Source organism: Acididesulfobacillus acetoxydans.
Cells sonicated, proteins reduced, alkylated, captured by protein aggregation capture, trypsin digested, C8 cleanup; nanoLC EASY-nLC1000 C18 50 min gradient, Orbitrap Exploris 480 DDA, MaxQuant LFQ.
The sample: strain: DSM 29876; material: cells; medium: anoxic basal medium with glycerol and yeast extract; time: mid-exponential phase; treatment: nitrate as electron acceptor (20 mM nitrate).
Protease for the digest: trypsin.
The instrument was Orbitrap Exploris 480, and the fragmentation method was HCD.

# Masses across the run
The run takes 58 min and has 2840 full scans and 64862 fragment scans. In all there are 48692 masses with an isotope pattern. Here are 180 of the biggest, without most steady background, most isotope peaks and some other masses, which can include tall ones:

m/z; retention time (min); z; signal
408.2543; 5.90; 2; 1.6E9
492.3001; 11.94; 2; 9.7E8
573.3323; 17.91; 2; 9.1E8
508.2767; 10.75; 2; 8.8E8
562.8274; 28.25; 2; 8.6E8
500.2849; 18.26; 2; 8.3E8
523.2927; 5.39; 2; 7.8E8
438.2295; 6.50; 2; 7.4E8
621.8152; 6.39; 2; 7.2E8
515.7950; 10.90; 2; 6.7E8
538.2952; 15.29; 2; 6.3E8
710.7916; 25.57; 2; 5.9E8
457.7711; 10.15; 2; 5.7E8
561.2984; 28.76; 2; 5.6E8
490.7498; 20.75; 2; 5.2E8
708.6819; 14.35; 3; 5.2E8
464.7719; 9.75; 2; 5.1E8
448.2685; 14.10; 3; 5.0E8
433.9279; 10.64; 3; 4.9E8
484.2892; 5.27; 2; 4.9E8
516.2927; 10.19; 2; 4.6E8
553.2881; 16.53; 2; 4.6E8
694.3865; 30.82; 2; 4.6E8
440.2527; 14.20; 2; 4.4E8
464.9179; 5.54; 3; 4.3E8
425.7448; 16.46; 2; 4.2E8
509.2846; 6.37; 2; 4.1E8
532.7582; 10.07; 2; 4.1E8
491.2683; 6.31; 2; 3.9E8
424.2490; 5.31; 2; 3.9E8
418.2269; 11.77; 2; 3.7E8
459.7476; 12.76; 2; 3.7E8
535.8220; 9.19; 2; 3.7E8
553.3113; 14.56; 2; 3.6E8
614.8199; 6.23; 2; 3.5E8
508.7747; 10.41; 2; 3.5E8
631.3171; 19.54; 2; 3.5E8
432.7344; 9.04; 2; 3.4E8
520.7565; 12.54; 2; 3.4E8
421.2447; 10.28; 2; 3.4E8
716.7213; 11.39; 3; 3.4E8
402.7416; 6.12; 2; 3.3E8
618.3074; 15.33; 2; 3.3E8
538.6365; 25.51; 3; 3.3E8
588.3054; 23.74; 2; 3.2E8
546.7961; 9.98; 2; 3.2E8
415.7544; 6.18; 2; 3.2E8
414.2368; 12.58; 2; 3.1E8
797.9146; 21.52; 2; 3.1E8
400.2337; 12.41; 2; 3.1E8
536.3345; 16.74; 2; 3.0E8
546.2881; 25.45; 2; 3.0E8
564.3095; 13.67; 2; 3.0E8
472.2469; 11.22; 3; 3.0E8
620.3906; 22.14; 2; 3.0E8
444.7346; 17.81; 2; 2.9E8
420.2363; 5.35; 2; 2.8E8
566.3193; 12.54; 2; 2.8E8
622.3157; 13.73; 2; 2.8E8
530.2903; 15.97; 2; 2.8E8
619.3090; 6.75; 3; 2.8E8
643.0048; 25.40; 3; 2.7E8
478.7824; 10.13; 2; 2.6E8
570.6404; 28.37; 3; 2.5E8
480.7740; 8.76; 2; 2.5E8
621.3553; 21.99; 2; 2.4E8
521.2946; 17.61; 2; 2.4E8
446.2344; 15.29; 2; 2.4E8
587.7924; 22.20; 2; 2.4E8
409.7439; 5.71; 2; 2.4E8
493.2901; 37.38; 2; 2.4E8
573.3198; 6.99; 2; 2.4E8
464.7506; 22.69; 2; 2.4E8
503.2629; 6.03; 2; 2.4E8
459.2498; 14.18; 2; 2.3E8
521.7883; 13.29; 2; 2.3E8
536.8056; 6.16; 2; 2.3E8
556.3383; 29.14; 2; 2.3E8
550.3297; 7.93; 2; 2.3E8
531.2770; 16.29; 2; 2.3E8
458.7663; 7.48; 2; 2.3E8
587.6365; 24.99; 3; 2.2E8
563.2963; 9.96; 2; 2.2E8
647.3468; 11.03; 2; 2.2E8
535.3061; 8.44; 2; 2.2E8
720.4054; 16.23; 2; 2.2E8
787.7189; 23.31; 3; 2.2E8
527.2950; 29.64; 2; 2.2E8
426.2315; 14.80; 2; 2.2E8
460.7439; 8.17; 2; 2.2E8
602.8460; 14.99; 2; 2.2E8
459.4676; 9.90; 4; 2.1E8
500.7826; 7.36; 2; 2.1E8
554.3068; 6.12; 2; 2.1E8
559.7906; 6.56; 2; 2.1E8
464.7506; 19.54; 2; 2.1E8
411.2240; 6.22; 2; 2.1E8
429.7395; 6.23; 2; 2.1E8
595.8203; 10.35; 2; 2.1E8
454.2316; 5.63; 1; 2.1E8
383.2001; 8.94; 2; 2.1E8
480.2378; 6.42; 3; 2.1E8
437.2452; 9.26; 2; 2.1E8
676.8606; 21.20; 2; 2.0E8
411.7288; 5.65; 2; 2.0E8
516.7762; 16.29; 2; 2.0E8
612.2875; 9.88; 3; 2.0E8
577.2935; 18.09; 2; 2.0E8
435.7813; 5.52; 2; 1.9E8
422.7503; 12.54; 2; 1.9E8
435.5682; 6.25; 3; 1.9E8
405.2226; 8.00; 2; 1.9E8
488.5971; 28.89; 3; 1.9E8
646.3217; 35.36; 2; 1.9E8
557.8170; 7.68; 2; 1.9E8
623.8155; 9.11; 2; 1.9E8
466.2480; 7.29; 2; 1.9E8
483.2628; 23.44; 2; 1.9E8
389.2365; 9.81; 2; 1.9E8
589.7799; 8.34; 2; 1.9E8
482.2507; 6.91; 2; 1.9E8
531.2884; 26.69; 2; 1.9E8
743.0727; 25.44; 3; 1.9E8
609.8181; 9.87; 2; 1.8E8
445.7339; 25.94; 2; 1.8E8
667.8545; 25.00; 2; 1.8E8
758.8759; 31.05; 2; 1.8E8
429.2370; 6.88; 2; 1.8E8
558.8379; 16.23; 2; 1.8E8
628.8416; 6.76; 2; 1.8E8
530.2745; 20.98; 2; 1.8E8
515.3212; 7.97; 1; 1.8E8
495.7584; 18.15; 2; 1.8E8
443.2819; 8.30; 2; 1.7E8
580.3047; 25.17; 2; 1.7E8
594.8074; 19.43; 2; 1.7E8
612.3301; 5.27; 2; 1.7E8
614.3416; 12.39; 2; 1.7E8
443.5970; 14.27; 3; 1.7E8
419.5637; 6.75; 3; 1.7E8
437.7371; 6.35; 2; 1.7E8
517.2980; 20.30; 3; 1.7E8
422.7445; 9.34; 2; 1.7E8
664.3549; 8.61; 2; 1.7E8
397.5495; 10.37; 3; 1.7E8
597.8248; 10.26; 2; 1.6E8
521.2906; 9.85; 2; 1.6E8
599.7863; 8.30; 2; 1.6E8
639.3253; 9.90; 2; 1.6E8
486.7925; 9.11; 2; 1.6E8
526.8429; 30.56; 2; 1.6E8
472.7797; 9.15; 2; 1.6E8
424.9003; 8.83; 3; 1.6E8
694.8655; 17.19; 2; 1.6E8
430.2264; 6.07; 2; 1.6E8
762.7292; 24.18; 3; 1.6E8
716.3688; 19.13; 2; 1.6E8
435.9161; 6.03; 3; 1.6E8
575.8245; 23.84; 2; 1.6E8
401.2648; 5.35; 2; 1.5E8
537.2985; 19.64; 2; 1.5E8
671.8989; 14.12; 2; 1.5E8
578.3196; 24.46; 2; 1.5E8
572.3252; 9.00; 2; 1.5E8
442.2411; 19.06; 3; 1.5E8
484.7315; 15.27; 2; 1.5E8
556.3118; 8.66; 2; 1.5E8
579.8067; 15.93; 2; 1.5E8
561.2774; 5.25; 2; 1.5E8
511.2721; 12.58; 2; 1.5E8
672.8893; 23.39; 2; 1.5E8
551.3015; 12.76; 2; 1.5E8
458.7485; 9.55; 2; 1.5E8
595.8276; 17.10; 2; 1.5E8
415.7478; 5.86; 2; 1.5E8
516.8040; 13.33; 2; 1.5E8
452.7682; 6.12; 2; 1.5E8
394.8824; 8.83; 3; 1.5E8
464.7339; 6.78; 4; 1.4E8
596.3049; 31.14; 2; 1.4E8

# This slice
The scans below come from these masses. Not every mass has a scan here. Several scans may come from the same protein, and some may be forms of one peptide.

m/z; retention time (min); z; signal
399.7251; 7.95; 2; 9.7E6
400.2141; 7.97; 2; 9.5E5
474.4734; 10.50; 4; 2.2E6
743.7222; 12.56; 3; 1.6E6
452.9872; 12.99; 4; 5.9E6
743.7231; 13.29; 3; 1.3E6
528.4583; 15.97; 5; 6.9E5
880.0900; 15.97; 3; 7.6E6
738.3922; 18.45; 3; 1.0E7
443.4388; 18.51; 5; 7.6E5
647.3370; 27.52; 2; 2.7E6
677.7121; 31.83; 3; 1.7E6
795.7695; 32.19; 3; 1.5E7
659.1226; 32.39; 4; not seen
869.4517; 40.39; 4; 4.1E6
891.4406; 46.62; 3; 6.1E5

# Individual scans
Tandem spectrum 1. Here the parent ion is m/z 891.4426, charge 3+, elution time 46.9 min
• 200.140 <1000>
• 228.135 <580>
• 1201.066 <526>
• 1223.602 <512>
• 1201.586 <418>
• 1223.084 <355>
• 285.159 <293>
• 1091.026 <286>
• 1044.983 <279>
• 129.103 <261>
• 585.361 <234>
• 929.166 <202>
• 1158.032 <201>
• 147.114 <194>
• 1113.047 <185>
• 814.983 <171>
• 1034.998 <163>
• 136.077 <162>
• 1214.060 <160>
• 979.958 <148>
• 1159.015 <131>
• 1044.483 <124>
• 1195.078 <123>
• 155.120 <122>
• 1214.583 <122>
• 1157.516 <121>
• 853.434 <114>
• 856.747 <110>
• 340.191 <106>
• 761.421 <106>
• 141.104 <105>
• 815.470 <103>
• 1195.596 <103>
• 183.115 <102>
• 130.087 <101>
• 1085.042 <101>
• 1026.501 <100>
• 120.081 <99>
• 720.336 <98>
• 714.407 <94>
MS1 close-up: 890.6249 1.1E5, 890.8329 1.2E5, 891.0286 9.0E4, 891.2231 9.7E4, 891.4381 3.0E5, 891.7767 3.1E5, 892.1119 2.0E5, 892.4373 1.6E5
Assigned peaks:
m/z 147.114: y(1)
m/z 585.361: y(5)
m/z 714.407: y(6)
m/z 1034.998: y(17)^2
m/z 1113.047: y(19)^2
m/z 1223.084: y(21)^2
m/z 228.135: b(2)
m/z 285.159: b(3)
m/z 129.103: y(1)-H2O
m/z 130.087: y(1)-NH3
m/z 1026.501: y(17)-NH3^2
m/z 1214.060: y(21)-H2O^2
m/z 1214.583: y(21)-NH3^2
m/z 200.140: a(2)
m/z 120.081: F immonium
m/z 136.077: Y immonium
Best candidate: NIGYGVVTPQLEEMFLEEPELVK, carrying a potassium ion in place of a proton (+37.956 Da) at an undetermined site
Probability: 40%
Source protein: Stage IV sporulation protein A (DEACI_2607, A0A8S0Y3G1), if the peptide is right

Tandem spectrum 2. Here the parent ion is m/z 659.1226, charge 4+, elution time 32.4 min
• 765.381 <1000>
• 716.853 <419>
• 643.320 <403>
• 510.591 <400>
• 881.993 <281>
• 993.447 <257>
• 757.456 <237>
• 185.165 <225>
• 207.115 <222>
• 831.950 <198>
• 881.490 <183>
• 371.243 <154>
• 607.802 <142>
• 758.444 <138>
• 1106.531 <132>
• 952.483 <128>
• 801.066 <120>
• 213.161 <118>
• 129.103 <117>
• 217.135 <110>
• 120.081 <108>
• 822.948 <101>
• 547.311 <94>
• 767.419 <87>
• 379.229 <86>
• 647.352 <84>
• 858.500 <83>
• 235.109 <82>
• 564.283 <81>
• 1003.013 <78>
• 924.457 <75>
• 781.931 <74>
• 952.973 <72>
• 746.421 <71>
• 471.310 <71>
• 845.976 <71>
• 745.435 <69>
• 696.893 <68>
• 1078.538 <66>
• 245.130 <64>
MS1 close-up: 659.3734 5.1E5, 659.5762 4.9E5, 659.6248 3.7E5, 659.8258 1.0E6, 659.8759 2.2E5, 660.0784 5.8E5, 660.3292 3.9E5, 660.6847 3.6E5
Assigned peaks:
m/z 547.311: y(5)
m/z 757.456: y(7)
m/z 379.229: y(7)^2
m/z 858.500: y(8)
m/z 831.950: b(16)^2
m/z 129.103: y(1)-H2O
m/z 822.948: b(16)-H2O^2
Best candidate: ASAPSLHILRADVTTEITPLIGTEK
Probability: 60%
Source protein: Stage IV sporulation protein A (DEACI_2607, A0A8S0Y3G1), if the peptide is right

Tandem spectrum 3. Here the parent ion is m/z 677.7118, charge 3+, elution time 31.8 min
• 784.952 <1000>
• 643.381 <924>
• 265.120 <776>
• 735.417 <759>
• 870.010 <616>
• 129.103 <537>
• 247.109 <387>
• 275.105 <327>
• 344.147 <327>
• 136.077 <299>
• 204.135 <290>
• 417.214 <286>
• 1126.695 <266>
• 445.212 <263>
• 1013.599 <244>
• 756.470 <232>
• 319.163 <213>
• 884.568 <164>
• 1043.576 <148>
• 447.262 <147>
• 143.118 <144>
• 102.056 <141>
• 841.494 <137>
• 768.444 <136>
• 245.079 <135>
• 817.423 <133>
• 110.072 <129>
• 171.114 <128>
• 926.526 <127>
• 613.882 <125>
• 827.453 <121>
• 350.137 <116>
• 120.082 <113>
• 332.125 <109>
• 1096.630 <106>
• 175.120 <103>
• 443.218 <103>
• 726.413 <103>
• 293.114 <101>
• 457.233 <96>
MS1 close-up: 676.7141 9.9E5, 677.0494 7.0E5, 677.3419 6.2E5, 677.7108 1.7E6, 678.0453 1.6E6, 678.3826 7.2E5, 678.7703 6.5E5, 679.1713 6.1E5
Assigned peaks:
m/z 204.135: y(2)
m/z 319.163: y(3)
m/z 447.262: y(4)
m/z 643.381: y(6)
m/z 756.470: y(7)
m/z 884.568: y(8)
m/z 1013.599: y(9)
m/z 1126.695: y(10)
m/z 735.417: y(13)^2
m/z 784.952: y(14)^2
m/z 841.494: y(15)^2
m/z 870.010: y(16)^2
m/z 293.114: b(2)
m/z 350.137: b(3)
m/z 129.103: y(1)-H2O
m/z 726.413: y(13)-H2O^2
m/z 275.105: b(2)-H2O
m/z 332.125: b(3)-H2O
m/z 445.212: b(4)-H2O
m/z 102.056: a(1)
m/z 265.120: a(2)
m/z 143.118: int. GL-CO
m/z 171.114: int. GL
m/z 245.079: int. DE
m/z 344.147: int. VDE
m/z 443.218: int. VDEV
m/z 457.233: int. LVDE
m/z 136.077: Y immonium
Best candidate: EYGLVDEVIEKIPVKDGK
Probability: 99%
Source protein: ATP-dependent Clp protease proteolytic subunit (clpP, A0A8S0WKV6)

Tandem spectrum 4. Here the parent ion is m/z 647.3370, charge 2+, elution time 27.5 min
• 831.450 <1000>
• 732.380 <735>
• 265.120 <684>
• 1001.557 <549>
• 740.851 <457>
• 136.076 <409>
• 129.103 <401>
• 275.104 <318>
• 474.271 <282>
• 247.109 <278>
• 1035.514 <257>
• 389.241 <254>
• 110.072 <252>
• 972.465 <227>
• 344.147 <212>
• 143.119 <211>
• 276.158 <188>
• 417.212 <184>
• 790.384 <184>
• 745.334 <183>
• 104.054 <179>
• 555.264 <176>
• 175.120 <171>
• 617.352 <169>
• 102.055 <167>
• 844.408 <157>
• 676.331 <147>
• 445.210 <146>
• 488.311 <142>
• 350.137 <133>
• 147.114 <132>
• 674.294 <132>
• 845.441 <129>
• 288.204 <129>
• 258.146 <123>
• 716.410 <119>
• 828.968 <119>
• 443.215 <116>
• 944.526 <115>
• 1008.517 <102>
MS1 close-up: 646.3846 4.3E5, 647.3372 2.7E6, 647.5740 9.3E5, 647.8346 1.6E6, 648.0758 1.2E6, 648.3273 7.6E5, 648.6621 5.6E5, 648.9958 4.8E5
Compared with scan 3, this peptide measures about 737.45 Da lighter. Recurring here: that scan's b(3). Moved by the same mass: scan 3's y(8) to 147.114 (y(1) here), y(10) to 389.241 (y(3) here).
Assigned peaks:
m/z 147.114: y(1)
m/z 276.158: y(2)
m/z 389.241: y(3)
m/z 488.311: y(4)
m/z 617.352: y(5)
m/z 732.380: y(6)
m/z 831.450: y(7)
m/z 944.526: y(8)
m/z 1001.557: y(9)
m/z 350.137: b(3)
m/z 129.103: y(1)-H2O
m/z 258.146: y(2)-H2O
m/z 275.104: b(2)-H2O
m/z 445.210: b(4)-H2O
m/z 102.055: a(1)
m/z 265.120: a(2)
m/z 344.147: int. VDE
m/z 443.215: int. VDEV
m/z 136.076: Y immonium
Best candidate: EYGLVDEVIEK
Probability: 99%
Source protein: ATP-dependent Clp protease proteolytic subunit (clpP, A0A8S0WKV6)
Another precursor seems to contribute: RAGEMEAVQHLEEVYENKGEIR [z=4] - y(1) 175.120, y(2) 288.204, y(4) 474.271, b(6) 674.294, y(6) 716.410, b(7) 745.334, b(8) 844.408, b(9) 972.465, y(8) 1008.517

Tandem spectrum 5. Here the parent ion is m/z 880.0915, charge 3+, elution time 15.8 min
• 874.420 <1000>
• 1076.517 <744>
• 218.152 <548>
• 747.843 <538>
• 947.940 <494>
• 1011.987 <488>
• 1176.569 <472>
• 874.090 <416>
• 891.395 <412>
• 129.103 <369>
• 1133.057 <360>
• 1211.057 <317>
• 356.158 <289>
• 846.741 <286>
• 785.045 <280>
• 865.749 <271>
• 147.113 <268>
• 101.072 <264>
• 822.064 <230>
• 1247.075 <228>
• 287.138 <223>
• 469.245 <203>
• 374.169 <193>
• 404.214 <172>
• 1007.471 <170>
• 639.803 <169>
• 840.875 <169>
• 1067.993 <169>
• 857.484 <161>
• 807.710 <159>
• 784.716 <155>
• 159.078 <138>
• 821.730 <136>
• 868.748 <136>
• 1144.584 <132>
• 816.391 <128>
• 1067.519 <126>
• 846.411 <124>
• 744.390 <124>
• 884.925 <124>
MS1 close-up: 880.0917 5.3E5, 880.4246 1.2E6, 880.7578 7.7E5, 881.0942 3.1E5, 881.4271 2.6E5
Assigned peaks:
m/z 147.113: y(1)
m/z 218.152: y(2)
m/z 404.214: y(4)
m/z 1007.471: y(9)
m/z 639.803: y(11)^2
m/z 747.843: y(13)^2
m/z 840.875: y(15)^2
m/z 891.395: y(16)^2
m/z 947.940: y(17)^2
m/z 1011.987: y(18)^2
m/z 1076.517: y(19)^2
m/z 1133.057: y(20)^2
m/z 1176.569: y(21)^2
m/z 784.716: y(21)^3
m/z 846.411: y(23)^3
m/z 159.078: b(2)
m/z 287.138: b(3)
m/z 374.169: b(4)
m/z 744.390: b(7)
m/z 857.484: b(8)
m/z 1144.584: b(11)
m/z 816.391: b(15)^2
m/z 884.925: b(16)^2
m/z 1211.057: b(22)^2
m/z 129.103: y(1)-H2O
m/z 1067.519: y(19)-H2O^2
m/z 1067.993: y(19)-NH3^2
m/z 356.158: b(4)-H2O
m/z 469.245: b(5)-H2O
m/z 874.090: prec-H2O^3
m/z 874.420: prec-NH3^3
m/z 101.072: Q immonium
m/z 785.045: y(21)^3+i
m/z 846.741: y(23)^3+i
Best candidate: TGQSIEKITADTDRDHYMTAGEAK
Probability: 99%
Source protein: ATP-dependent Clp protease proteolytic subunit (clpP, A0A8S0WKV6)

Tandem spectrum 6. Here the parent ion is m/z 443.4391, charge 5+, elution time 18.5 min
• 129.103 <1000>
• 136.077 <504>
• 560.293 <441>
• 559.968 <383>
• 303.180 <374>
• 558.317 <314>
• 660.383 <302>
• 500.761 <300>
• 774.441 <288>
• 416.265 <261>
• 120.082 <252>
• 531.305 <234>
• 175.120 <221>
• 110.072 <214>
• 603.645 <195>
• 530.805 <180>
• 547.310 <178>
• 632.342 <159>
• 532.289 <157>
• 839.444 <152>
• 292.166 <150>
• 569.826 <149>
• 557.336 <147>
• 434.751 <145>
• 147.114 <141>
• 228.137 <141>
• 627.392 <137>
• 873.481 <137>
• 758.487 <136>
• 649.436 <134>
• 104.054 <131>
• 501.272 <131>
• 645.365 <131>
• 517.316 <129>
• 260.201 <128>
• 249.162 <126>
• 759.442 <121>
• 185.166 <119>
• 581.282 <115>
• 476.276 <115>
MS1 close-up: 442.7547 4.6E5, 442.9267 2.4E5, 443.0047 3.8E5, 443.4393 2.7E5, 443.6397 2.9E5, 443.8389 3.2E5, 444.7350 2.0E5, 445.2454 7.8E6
Assigned peaks:
m/z 175.120: y(1)
m/z 303.180: y(2)
m/z 416.265: y(3)
m/z 517.316: y(4)
m/z 632.342: y(5)
m/z 873.481: y(7)
m/z 569.826: y(9)^2
m/z 839.444: y(14)^2
m/z 559.968: y(14)^3
m/z 603.645: y(15)^3
m/z 249.162: a(2)
m/z 104.054: M immonium
m/z 110.072: H immonium
m/z 136.077: Y immonium
Best candidate: LYKMPENAQHKLQDTLQR
Probability: 99%
Source protein: Stage IV sporulation protein A (DEACI_2607, A0A8S0Y3G1)

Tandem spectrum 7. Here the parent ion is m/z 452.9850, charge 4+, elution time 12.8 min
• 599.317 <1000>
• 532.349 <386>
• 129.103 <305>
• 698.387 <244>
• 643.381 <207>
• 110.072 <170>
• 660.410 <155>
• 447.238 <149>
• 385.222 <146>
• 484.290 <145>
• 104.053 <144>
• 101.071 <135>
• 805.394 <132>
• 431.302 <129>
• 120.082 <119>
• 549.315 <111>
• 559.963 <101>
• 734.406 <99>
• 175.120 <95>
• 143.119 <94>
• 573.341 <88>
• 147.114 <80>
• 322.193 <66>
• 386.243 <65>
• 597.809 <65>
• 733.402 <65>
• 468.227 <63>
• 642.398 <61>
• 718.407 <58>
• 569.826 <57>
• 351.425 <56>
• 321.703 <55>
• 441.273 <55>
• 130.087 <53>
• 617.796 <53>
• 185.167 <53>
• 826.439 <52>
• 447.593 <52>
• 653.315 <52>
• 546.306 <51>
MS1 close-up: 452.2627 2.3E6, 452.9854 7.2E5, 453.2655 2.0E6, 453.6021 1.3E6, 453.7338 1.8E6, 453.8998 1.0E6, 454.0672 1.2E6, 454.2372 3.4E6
Against scan 6, this peptide measures about 404.25 Da lighter. Recurring here: that scan's y(1), y(9)^2 and y(14)^3.
Assigned peaks:
m/z 175.120: y(1)
m/z 569.826: y(9)^2
m/z 559.963: y(14)^3
m/z 101.071: Q immonium
m/z 104.053: M immonium
m/z 110.072: H immonium
Best candidate: MPENAQHKLQDTLQR
Probability: 60%
Source protein: Stage IV sporulation protein A (DEACI_2607, A0A8S0Y3G1), if the peptide is right
Another precursor seems to contribute: RIDVDVQTGKVK [z=3] - y(1) 147.114, b(3) 385.222, b(4) 484.290, y(5) 532.349, b(5) 599.317, b(6) 698.387, b(7) 826.439

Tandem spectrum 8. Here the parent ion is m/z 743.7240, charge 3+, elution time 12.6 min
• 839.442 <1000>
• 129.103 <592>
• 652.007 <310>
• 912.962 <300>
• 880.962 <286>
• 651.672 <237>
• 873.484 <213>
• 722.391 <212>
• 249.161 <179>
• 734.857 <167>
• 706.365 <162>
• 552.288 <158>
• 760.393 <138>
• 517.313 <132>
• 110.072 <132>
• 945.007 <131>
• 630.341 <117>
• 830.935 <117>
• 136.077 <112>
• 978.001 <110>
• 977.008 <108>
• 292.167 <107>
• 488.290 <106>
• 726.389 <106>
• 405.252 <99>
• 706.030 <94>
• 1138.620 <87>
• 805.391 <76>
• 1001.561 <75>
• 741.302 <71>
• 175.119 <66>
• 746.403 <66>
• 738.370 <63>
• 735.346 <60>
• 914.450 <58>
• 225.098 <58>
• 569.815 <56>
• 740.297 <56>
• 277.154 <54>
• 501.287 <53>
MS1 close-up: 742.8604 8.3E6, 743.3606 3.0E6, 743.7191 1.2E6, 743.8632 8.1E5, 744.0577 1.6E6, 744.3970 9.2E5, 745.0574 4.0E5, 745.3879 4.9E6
Compared with scan 6, this peptide measures about 15.99 Da heavier. Recurring here: that scan's y(1), y(4), y(7), y(9)^2 and y(14)^2.
Assigned peaks:
m/z 175.119: y(1)
m/z 517.313: y(4)
m/z 760.393: y(6)
m/z 873.484: y(7)
m/z 1001.561: y(8)
m/z 501.287: y(8)^2
m/z 1138.620: y(9)
m/z 569.815: y(9)^2
m/z 726.389: y(12)^2
m/z 839.442: y(14)^2
m/z 912.962: y(15)^2
m/z 977.008: y(16)^2
m/z 651.672: y(16)^3
m/z 706.030: y(17)^3
m/z 277.154: b(2)
m/z 405.252: b(3)
m/z 552.288: b(4)
m/z 830.935: y(14)-NH3^2
m/z 945.007: y(16)-CH4SO^2
m/z 488.290: b(4)-CH4SO
m/z 249.161: a(2)
m/z 722.391: prec-CH4SO^3
m/z 292.167: int. YK
m/z 110.072: H immonium
m/z 136.077: Y immonium
m/z 652.007: y(16)^3+i
m/z 706.365: y(17)^3+i
Best candidate: LYKM[+15.9949]PENAQHKLQDTLQR
Probability: 99%
Source protein: Stage IV sporulation protein A (DEACI_2607, A0A8S0Y3G1)

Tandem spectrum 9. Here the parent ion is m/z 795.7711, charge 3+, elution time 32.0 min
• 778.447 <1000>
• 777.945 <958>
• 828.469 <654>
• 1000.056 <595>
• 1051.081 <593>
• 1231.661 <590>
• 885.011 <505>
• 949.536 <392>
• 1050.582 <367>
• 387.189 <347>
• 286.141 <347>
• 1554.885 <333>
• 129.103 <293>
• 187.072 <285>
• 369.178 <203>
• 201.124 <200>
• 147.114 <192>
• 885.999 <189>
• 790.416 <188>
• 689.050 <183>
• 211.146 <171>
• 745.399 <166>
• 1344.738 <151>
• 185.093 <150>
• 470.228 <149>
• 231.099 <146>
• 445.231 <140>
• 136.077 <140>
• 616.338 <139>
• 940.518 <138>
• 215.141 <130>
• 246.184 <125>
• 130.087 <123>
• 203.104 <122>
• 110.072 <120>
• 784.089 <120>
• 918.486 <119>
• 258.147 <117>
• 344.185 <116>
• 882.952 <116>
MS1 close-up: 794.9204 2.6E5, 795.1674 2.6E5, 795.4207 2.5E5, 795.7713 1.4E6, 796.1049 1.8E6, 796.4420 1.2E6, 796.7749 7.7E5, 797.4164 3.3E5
Assigned peaks:
m/z 147.114: y(1)
m/z 246.184: y(2)
m/z 1231.661: y(11)
m/z 616.338: y(11)^2
m/z 1344.738: y(12)
m/z 1554.885: y(14)
m/z 777.945: y(14)^2
m/z 828.469: y(15)^2
m/z 885.011: y(16)^2
m/z 949.536: y(17)^2
m/z 1000.056: y(18)^2
m/z 1050.582: y(19)^2
m/z 187.072: b(2)
m/z 286.141: b(3)
m/z 387.189: b(4)
m/z 129.103: y(1)-H2O
m/z 130.087: y(1)-NH3
m/z 369.178: b(4)-H2O
m/z 470.228: b(5)-H2O
m/z 258.147: a(3)
m/z 185.093: int. TT-H2O
m/z 201.124: int. VT
m/z 203.104: int. TT
m/z 211.146: int. PL
m/z 215.141: int. IT
m/z 231.099: int. TE
m/z 344.185: int. TEI
m/z 445.231: int. TTEI
m/z 778.447: y(14)^2+i
m/z 1051.081: y(19)^2+i
Best candidate: ADVTTEITPLIGTEKQAEELVK
Probability: 99%
Source protein: Stage IV sporulation protein A (DEACI_2607, A0A8S0Y3G1)

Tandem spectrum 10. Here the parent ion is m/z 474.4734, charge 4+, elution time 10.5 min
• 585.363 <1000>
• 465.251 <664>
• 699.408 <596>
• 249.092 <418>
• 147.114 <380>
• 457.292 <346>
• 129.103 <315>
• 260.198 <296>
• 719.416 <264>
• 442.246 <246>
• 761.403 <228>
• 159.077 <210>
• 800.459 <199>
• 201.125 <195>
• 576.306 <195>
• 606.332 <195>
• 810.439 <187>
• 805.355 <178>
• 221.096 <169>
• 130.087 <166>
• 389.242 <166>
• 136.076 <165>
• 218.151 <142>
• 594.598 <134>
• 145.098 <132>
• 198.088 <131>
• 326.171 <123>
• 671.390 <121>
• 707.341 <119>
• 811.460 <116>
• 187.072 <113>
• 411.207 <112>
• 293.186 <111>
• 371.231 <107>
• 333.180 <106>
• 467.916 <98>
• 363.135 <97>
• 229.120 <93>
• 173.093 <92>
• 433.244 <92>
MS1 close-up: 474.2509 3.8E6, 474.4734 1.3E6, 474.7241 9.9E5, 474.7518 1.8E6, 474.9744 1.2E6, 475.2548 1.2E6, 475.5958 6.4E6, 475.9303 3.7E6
Assigned peaks:
m/z 147.114: y(1)
m/z 218.151: y(2)
m/z 576.306: y(6)
m/z 707.341: y(7)
m/z 805.355: y(14)^2
m/z 594.598: y(16)^3
m/z 129.103: y(1)-H2O
m/z 130.087: y(1)-NH3
m/z 201.125: y(2)-NH3
m/z 136.076: Y immonium
Best candidate: ITADTDRDHYMTAGEAK
Probability: 90%
Source protein: ATP-dependent Clp protease proteolytic subunit (clpP, A0A8S0WKV6)
Another precursor seems to contribute: M[+15.9949]TNPVELK [z=2] - b(2) 249.092, y(2) 260.198, b(3) 363.135, y(3) 389.242, y(5) 585.363, y(6) 699.408, y(7) 800.459

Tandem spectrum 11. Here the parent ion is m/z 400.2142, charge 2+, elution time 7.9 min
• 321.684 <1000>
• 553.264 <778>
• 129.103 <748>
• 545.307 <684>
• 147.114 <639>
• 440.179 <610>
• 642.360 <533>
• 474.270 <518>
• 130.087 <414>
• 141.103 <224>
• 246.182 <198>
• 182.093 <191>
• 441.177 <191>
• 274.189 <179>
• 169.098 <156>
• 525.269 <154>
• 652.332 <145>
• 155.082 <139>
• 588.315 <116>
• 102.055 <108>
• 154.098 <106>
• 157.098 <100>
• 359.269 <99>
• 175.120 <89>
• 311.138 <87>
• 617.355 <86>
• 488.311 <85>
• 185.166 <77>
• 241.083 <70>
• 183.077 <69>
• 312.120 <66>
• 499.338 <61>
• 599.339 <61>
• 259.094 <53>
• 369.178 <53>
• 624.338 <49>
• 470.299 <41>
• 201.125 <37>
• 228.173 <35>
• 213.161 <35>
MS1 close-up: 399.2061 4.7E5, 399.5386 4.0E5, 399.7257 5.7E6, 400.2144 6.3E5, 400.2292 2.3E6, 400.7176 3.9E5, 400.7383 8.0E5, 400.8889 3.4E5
Assigned peaks:
m/z 147.114: y(1)
m/z 246.182: y(2)
m/z 359.269: y(3)
m/z 488.311: y(4)
m/z 617.355: y(5)
m/z 183.077: b(2)
m/z 312.120: b(3)
m/z 129.103: y(1)-H2O
m/z 130.087: y(1)-NH3
m/z 228.173: y(2)-H2O
m/z 470.299: y(4)-H2O
m/z 599.339: y(5)-H2O
m/z 155.082: a(2)
m/z 102.055: E immonium
Best candidate: [-17.0265]-QAEELVK
Probability: 99%
Source protein: Stage IV sporulation protein A (DEACI_2607, A0A8S0Y3G1)
Another precursor seems to contribute: GVPAAEVR [z=2] - b(2) 157.098, y(1) 175.120, y(2) 274.189, y(4) 474.270, b(6) 525.269, y(5) 545.307, b(7) 624.338, y(6) 642.360

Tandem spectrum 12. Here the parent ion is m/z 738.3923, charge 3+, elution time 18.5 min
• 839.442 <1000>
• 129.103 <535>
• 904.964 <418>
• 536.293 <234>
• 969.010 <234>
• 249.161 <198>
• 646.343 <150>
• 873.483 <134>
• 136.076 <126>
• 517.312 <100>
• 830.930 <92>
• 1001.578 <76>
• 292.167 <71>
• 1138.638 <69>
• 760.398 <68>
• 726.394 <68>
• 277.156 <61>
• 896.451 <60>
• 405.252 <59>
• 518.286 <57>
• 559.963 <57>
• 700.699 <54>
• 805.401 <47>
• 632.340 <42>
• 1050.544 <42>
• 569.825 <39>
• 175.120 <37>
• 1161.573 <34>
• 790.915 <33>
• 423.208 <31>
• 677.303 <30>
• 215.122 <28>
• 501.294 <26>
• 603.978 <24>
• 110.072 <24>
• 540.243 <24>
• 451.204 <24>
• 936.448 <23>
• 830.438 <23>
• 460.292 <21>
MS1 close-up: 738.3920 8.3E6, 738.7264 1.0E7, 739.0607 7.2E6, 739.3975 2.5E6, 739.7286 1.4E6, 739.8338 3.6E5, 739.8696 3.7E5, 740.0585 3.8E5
Same neutral mass as scan 6, at another charge and at about the same time. Recurring here: scan 6's y(1), y(4), y(5), y(7), y(9)^2 and y(14)^2.
Assigned peaks:
m/z 175.120: y(1)
m/z 517.312: y(4)
m/z 632.340: y(5)
m/z 760.398: y(6)
m/z 873.483: y(7)
m/z 1001.578: y(8)
m/z 501.294: y(8)^2
m/z 1138.638: y(9)
m/z 569.825: y(9)^2
m/z 726.394: y(12)^2
m/z 790.915: y(13)^2
m/z 839.442: y(14)^2
m/z 904.964: y(15)^2
m/z 969.010: y(16)^2
m/z 646.343: y(16)^3
m/z 1050.544: y(17)^2
m/z 700.699: y(17)^3
m/z 277.156: b(2)
m/z 405.252: b(3)
m/z 536.293: b(4)
m/z 830.438: y(14)-H2O^2
m/z 830.930: y(14)-NH3^2
m/z 896.451: y(15)-NH3^2
m/z 518.286: b(4)-H2O
m/z 249.161: a(2)
m/z 292.167: int. YK
m/z 423.208: int. YKM
m/z 540.243: int. PENAQ
m/z 677.303: int. PENAQH
m/z 110.072: H immonium
m/z 136.076: Y immonium
Best candidate: LYKMPENAQHKLQDTLQR
Probability: 99%
Source protein: Stage IV sporulation protein A (DEACI_2607, A0A8S0Y3G1)

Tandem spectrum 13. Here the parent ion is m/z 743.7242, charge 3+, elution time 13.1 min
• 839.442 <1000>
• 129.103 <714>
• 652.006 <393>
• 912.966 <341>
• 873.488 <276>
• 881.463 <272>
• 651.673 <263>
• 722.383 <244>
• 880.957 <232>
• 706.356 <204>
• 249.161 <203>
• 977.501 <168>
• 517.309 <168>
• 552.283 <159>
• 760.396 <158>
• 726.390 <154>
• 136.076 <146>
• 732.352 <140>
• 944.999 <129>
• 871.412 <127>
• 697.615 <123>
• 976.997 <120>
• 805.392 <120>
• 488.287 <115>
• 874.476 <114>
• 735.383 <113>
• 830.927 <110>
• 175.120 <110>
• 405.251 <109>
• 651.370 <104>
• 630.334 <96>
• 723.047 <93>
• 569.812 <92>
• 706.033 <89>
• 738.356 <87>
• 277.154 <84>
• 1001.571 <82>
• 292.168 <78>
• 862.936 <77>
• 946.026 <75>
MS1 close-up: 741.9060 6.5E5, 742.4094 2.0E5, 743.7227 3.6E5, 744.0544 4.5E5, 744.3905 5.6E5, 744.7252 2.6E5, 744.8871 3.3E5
The same precursor as scan 8. Recurring here: scan 8's y(7), y(8), y(9)^2, y(12)^2, y(14)^2, y(15)^2, y(16)^2 and y(16)^3.
Assigned peaks:
m/z 175.120: y(1)
m/z 517.309: y(4)
m/z 760.396: y(6)
m/z 873.488: y(7)
m/z 1001.571: y(8)
m/z 569.812: y(9)^2
m/z 726.390: y(12)^2
m/z 839.442: y(14)^2
m/z 912.966: y(15)^2
m/z 976.997: y(16)^2
m/z 651.673: y(16)^3
m/z 277.154: b(2)
m/z 405.251: b(3)
m/z 552.283: b(4)
m/z 735.383: b(12)^2
m/z 830.927: y(14)-NH3^2
m/z 880.957: y(15)-CH4SO^2
m/z 944.999: y(16)-CH4SO^2
m/z 488.287: b(4)-CH4SO
m/z 249.161: a(2)
m/z 722.383: prec-CH4SO^3
m/z 292.168: int. YK
m/z 136.076: Y immonium
m/z 652.006: y(16)^3+i
m/z 881.463: y(15)-CH4SO^2+i
m/z 977.501: y(16)^2+i
Best candidate: LYKM[+15.9949]PENAQHKLQDTLQR
Probability: 99%
Source protein: Stage IV sporulation protein A (DEACI_2607, A0A8S0Y3G1)

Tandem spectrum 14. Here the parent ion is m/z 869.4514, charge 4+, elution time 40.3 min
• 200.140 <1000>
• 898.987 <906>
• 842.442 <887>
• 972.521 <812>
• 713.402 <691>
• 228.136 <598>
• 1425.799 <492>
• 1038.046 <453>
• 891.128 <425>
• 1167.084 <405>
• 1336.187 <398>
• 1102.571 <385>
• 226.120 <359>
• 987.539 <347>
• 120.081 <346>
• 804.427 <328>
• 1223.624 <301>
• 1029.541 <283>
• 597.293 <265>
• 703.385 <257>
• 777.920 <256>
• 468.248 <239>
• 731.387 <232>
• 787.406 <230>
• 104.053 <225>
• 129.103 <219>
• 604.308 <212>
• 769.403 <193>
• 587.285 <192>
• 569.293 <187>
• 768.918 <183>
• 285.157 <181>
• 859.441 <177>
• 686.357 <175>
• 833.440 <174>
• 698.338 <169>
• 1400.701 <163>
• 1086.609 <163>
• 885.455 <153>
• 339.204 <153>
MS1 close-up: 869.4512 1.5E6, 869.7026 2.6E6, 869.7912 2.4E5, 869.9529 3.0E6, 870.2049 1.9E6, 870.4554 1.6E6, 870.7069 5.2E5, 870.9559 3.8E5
Assigned peaks:
m/z 731.387: y(7)
m/z 859.441: y(8)
m/z 987.539: y(9)
m/z 1086.609: y(10)
m/z 1425.799: y(13)
m/z 713.402: y(13)^2
m/z 777.920: y(14)^2
m/z 842.442: y(15)^2
m/z 898.987: y(16)^2
m/z 972.521: y(17)^2
m/z 1038.046: y(18)^2
m/z 1102.571: y(19)^2
m/z 1167.084: y(20)^2
m/z 1223.624: y(21)^2
m/z 1336.187: y(23)^2
m/z 891.128: y(23)^3
m/z 228.136: b(2)
m/z 285.157: b(3)
m/z 604.308: b(6)
m/z 703.385: b(7)
m/z 804.427: b(8)
m/z 1029.541: b(10)
m/z 1400.701: b(13)
m/z 129.103: y(1)-H2O
m/z 768.918: y(14)-H2O^2
m/z 769.403: y(14)-NH3^2
m/z 833.440: y(15)-H2O^2
m/z 587.285: b(6)-NH3
m/z 686.357: b(7)-NH3
m/z 787.406: b(8)-NH3
m/z 200.140: a(2)
m/z 226.120: int. PQ
m/z 339.204: int. PQL
m/z 468.248: int. PQLE
m/z 597.293: int. PQLEE
m/z 104.053: M immonium
m/z 120.081: F immonium
Best candidate: NIGYGVVTPQLEEMFLEEPELVKQGGHYGIK
Probability: 99%
Source protein: Stage IV sporulation protein A (DEACI_2607, A0A8S0Y3G1)

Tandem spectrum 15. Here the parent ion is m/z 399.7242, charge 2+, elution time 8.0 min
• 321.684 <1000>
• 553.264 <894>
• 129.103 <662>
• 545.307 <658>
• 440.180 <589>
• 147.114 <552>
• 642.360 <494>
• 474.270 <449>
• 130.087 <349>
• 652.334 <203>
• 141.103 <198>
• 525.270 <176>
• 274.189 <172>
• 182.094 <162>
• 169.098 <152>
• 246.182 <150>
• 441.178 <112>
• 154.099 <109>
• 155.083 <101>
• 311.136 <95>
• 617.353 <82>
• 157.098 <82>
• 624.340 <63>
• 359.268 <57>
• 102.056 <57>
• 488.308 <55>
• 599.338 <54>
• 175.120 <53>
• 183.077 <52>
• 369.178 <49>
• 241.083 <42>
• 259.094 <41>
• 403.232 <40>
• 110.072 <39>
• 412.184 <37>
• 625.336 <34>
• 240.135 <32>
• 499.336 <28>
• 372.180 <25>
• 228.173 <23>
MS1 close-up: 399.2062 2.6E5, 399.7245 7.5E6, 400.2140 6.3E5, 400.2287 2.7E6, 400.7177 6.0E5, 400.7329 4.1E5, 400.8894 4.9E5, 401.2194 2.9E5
Compared with scan 11, the neutral mass is about 0.98 Da lighter. Shared peaks include that scan's y(1), y(2), y(3) and y(4). Moved by the same mass: that scan's b(3) to 311.136.
Assigned peaks:
m/z 147.114: y(1)
m/z 246.182: y(2)
m/z 359.268: y(3)
m/z 488.308: y(4)
m/z 599.338: y(5)
m/z 311.136: b(3)
m/z 440.180: b(4)
m/z 553.264: b(5)
m/z 652.334: b(6)
m/z 129.103: y(1)-H2O
m/z 130.087: y(1)-NH3
m/z 228.173: y(2)-H2O
m/z 182.094: b(2)-H2O
m/z 183.077: b(2)-NH3
m/z 412.184: a(4)
m/z 525.270: a(5)
m/z 624.340: a(6)
m/z 102.056: E immonium
Best candidate: QAE[-18.0106]ELVK
Probability: 80%
Source protein: Stage IV sporulation protein A (DEACI_2607, A0A8S0Y3G1), if the peptide is right

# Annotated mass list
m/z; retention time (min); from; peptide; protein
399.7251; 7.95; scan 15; QAE[-18.0106]ELVK (uncertain); Stage IV sporulation protein A (A0A8S0Y3G1), if the peptide is right
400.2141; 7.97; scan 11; [-17.0265]-QAEELVK; Stage IV sporulation protein A (A0A8S0Y3G1)
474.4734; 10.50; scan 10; ITADTDRDHYMTAGEAK; clpP
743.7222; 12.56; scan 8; LYKM[+15.9949]PENAQHKLQDTLQR; Stage IV sporulation protein A (A0A8S0Y3G1)
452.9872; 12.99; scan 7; MPENAQHKLQDTLQR (uncertain); Stage IV sporulation protein A (A0A8S0Y3G1), if the peptide is right
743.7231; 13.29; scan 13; LYKM[+15.9949]PENAQHKLQDTLQR; Stage IV sporulation protein A (A0A8S0Y3G1)
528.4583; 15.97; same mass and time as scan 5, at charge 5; TGQSIEKITADTDRDHYMTAGEAK; clpP
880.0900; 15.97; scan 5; TGQSIEKITADTDRDHYMTAGEAK; clpP
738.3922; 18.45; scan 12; LYKMPENAQHKLQDTLQR; Stage IV sporulation protein A (A0A8S0Y3G1)
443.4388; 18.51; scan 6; LYKMPENAQHKLQDTLQR; Stage IV sporulation protein A (A0A8S0Y3G1)
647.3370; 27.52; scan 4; EYGLVDEVIEK; clpP
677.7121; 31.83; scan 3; EYGLVDEVIEKIPVKDGK; clpP
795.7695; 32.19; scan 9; ADVTTEITPLIGTEKQAEELVK; Stage IV sporulation protein A (A0A8S0Y3G1)
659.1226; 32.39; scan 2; ASAPSLHILRADVTTEITPLIGTEK (uncertain); Stage IV sporulation protein A (A0A8S0Y3G1), if the peptide is right
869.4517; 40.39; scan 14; NIGYGVVTPQLEEMFLEEPELVKQGGHYGIK; Stage IV sporulation protein A (A0A8S0Y3G1)
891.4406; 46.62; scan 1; NIGYGVVTPQLEEMFLEEPELVK, carrying a potassium ion in place of a proton (+37.956 Da) at an undetermined site (only a guess); Stage IV sporulation protein A (A0A8S0Y3G1), if the peptide is right

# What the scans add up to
- Scans 3, 4, 5 and 10: 4 peptides of ATP-dependent Clp protease proteolytic subunit (clpP, A0A8S0WKV6). These scans cover residues 162-203 of its 206 residues.
- Scans 6, 8, 9, 11, 12, 13 and 14: 4 peptides of Stage IV sporulation protein A (DEACI_2607, A0A8S0Y3G1). These scans cover residues 364-394, 407-428 and 463-480 of its 494 residues. Scans 1, 2, 7 and 15 may belong here too.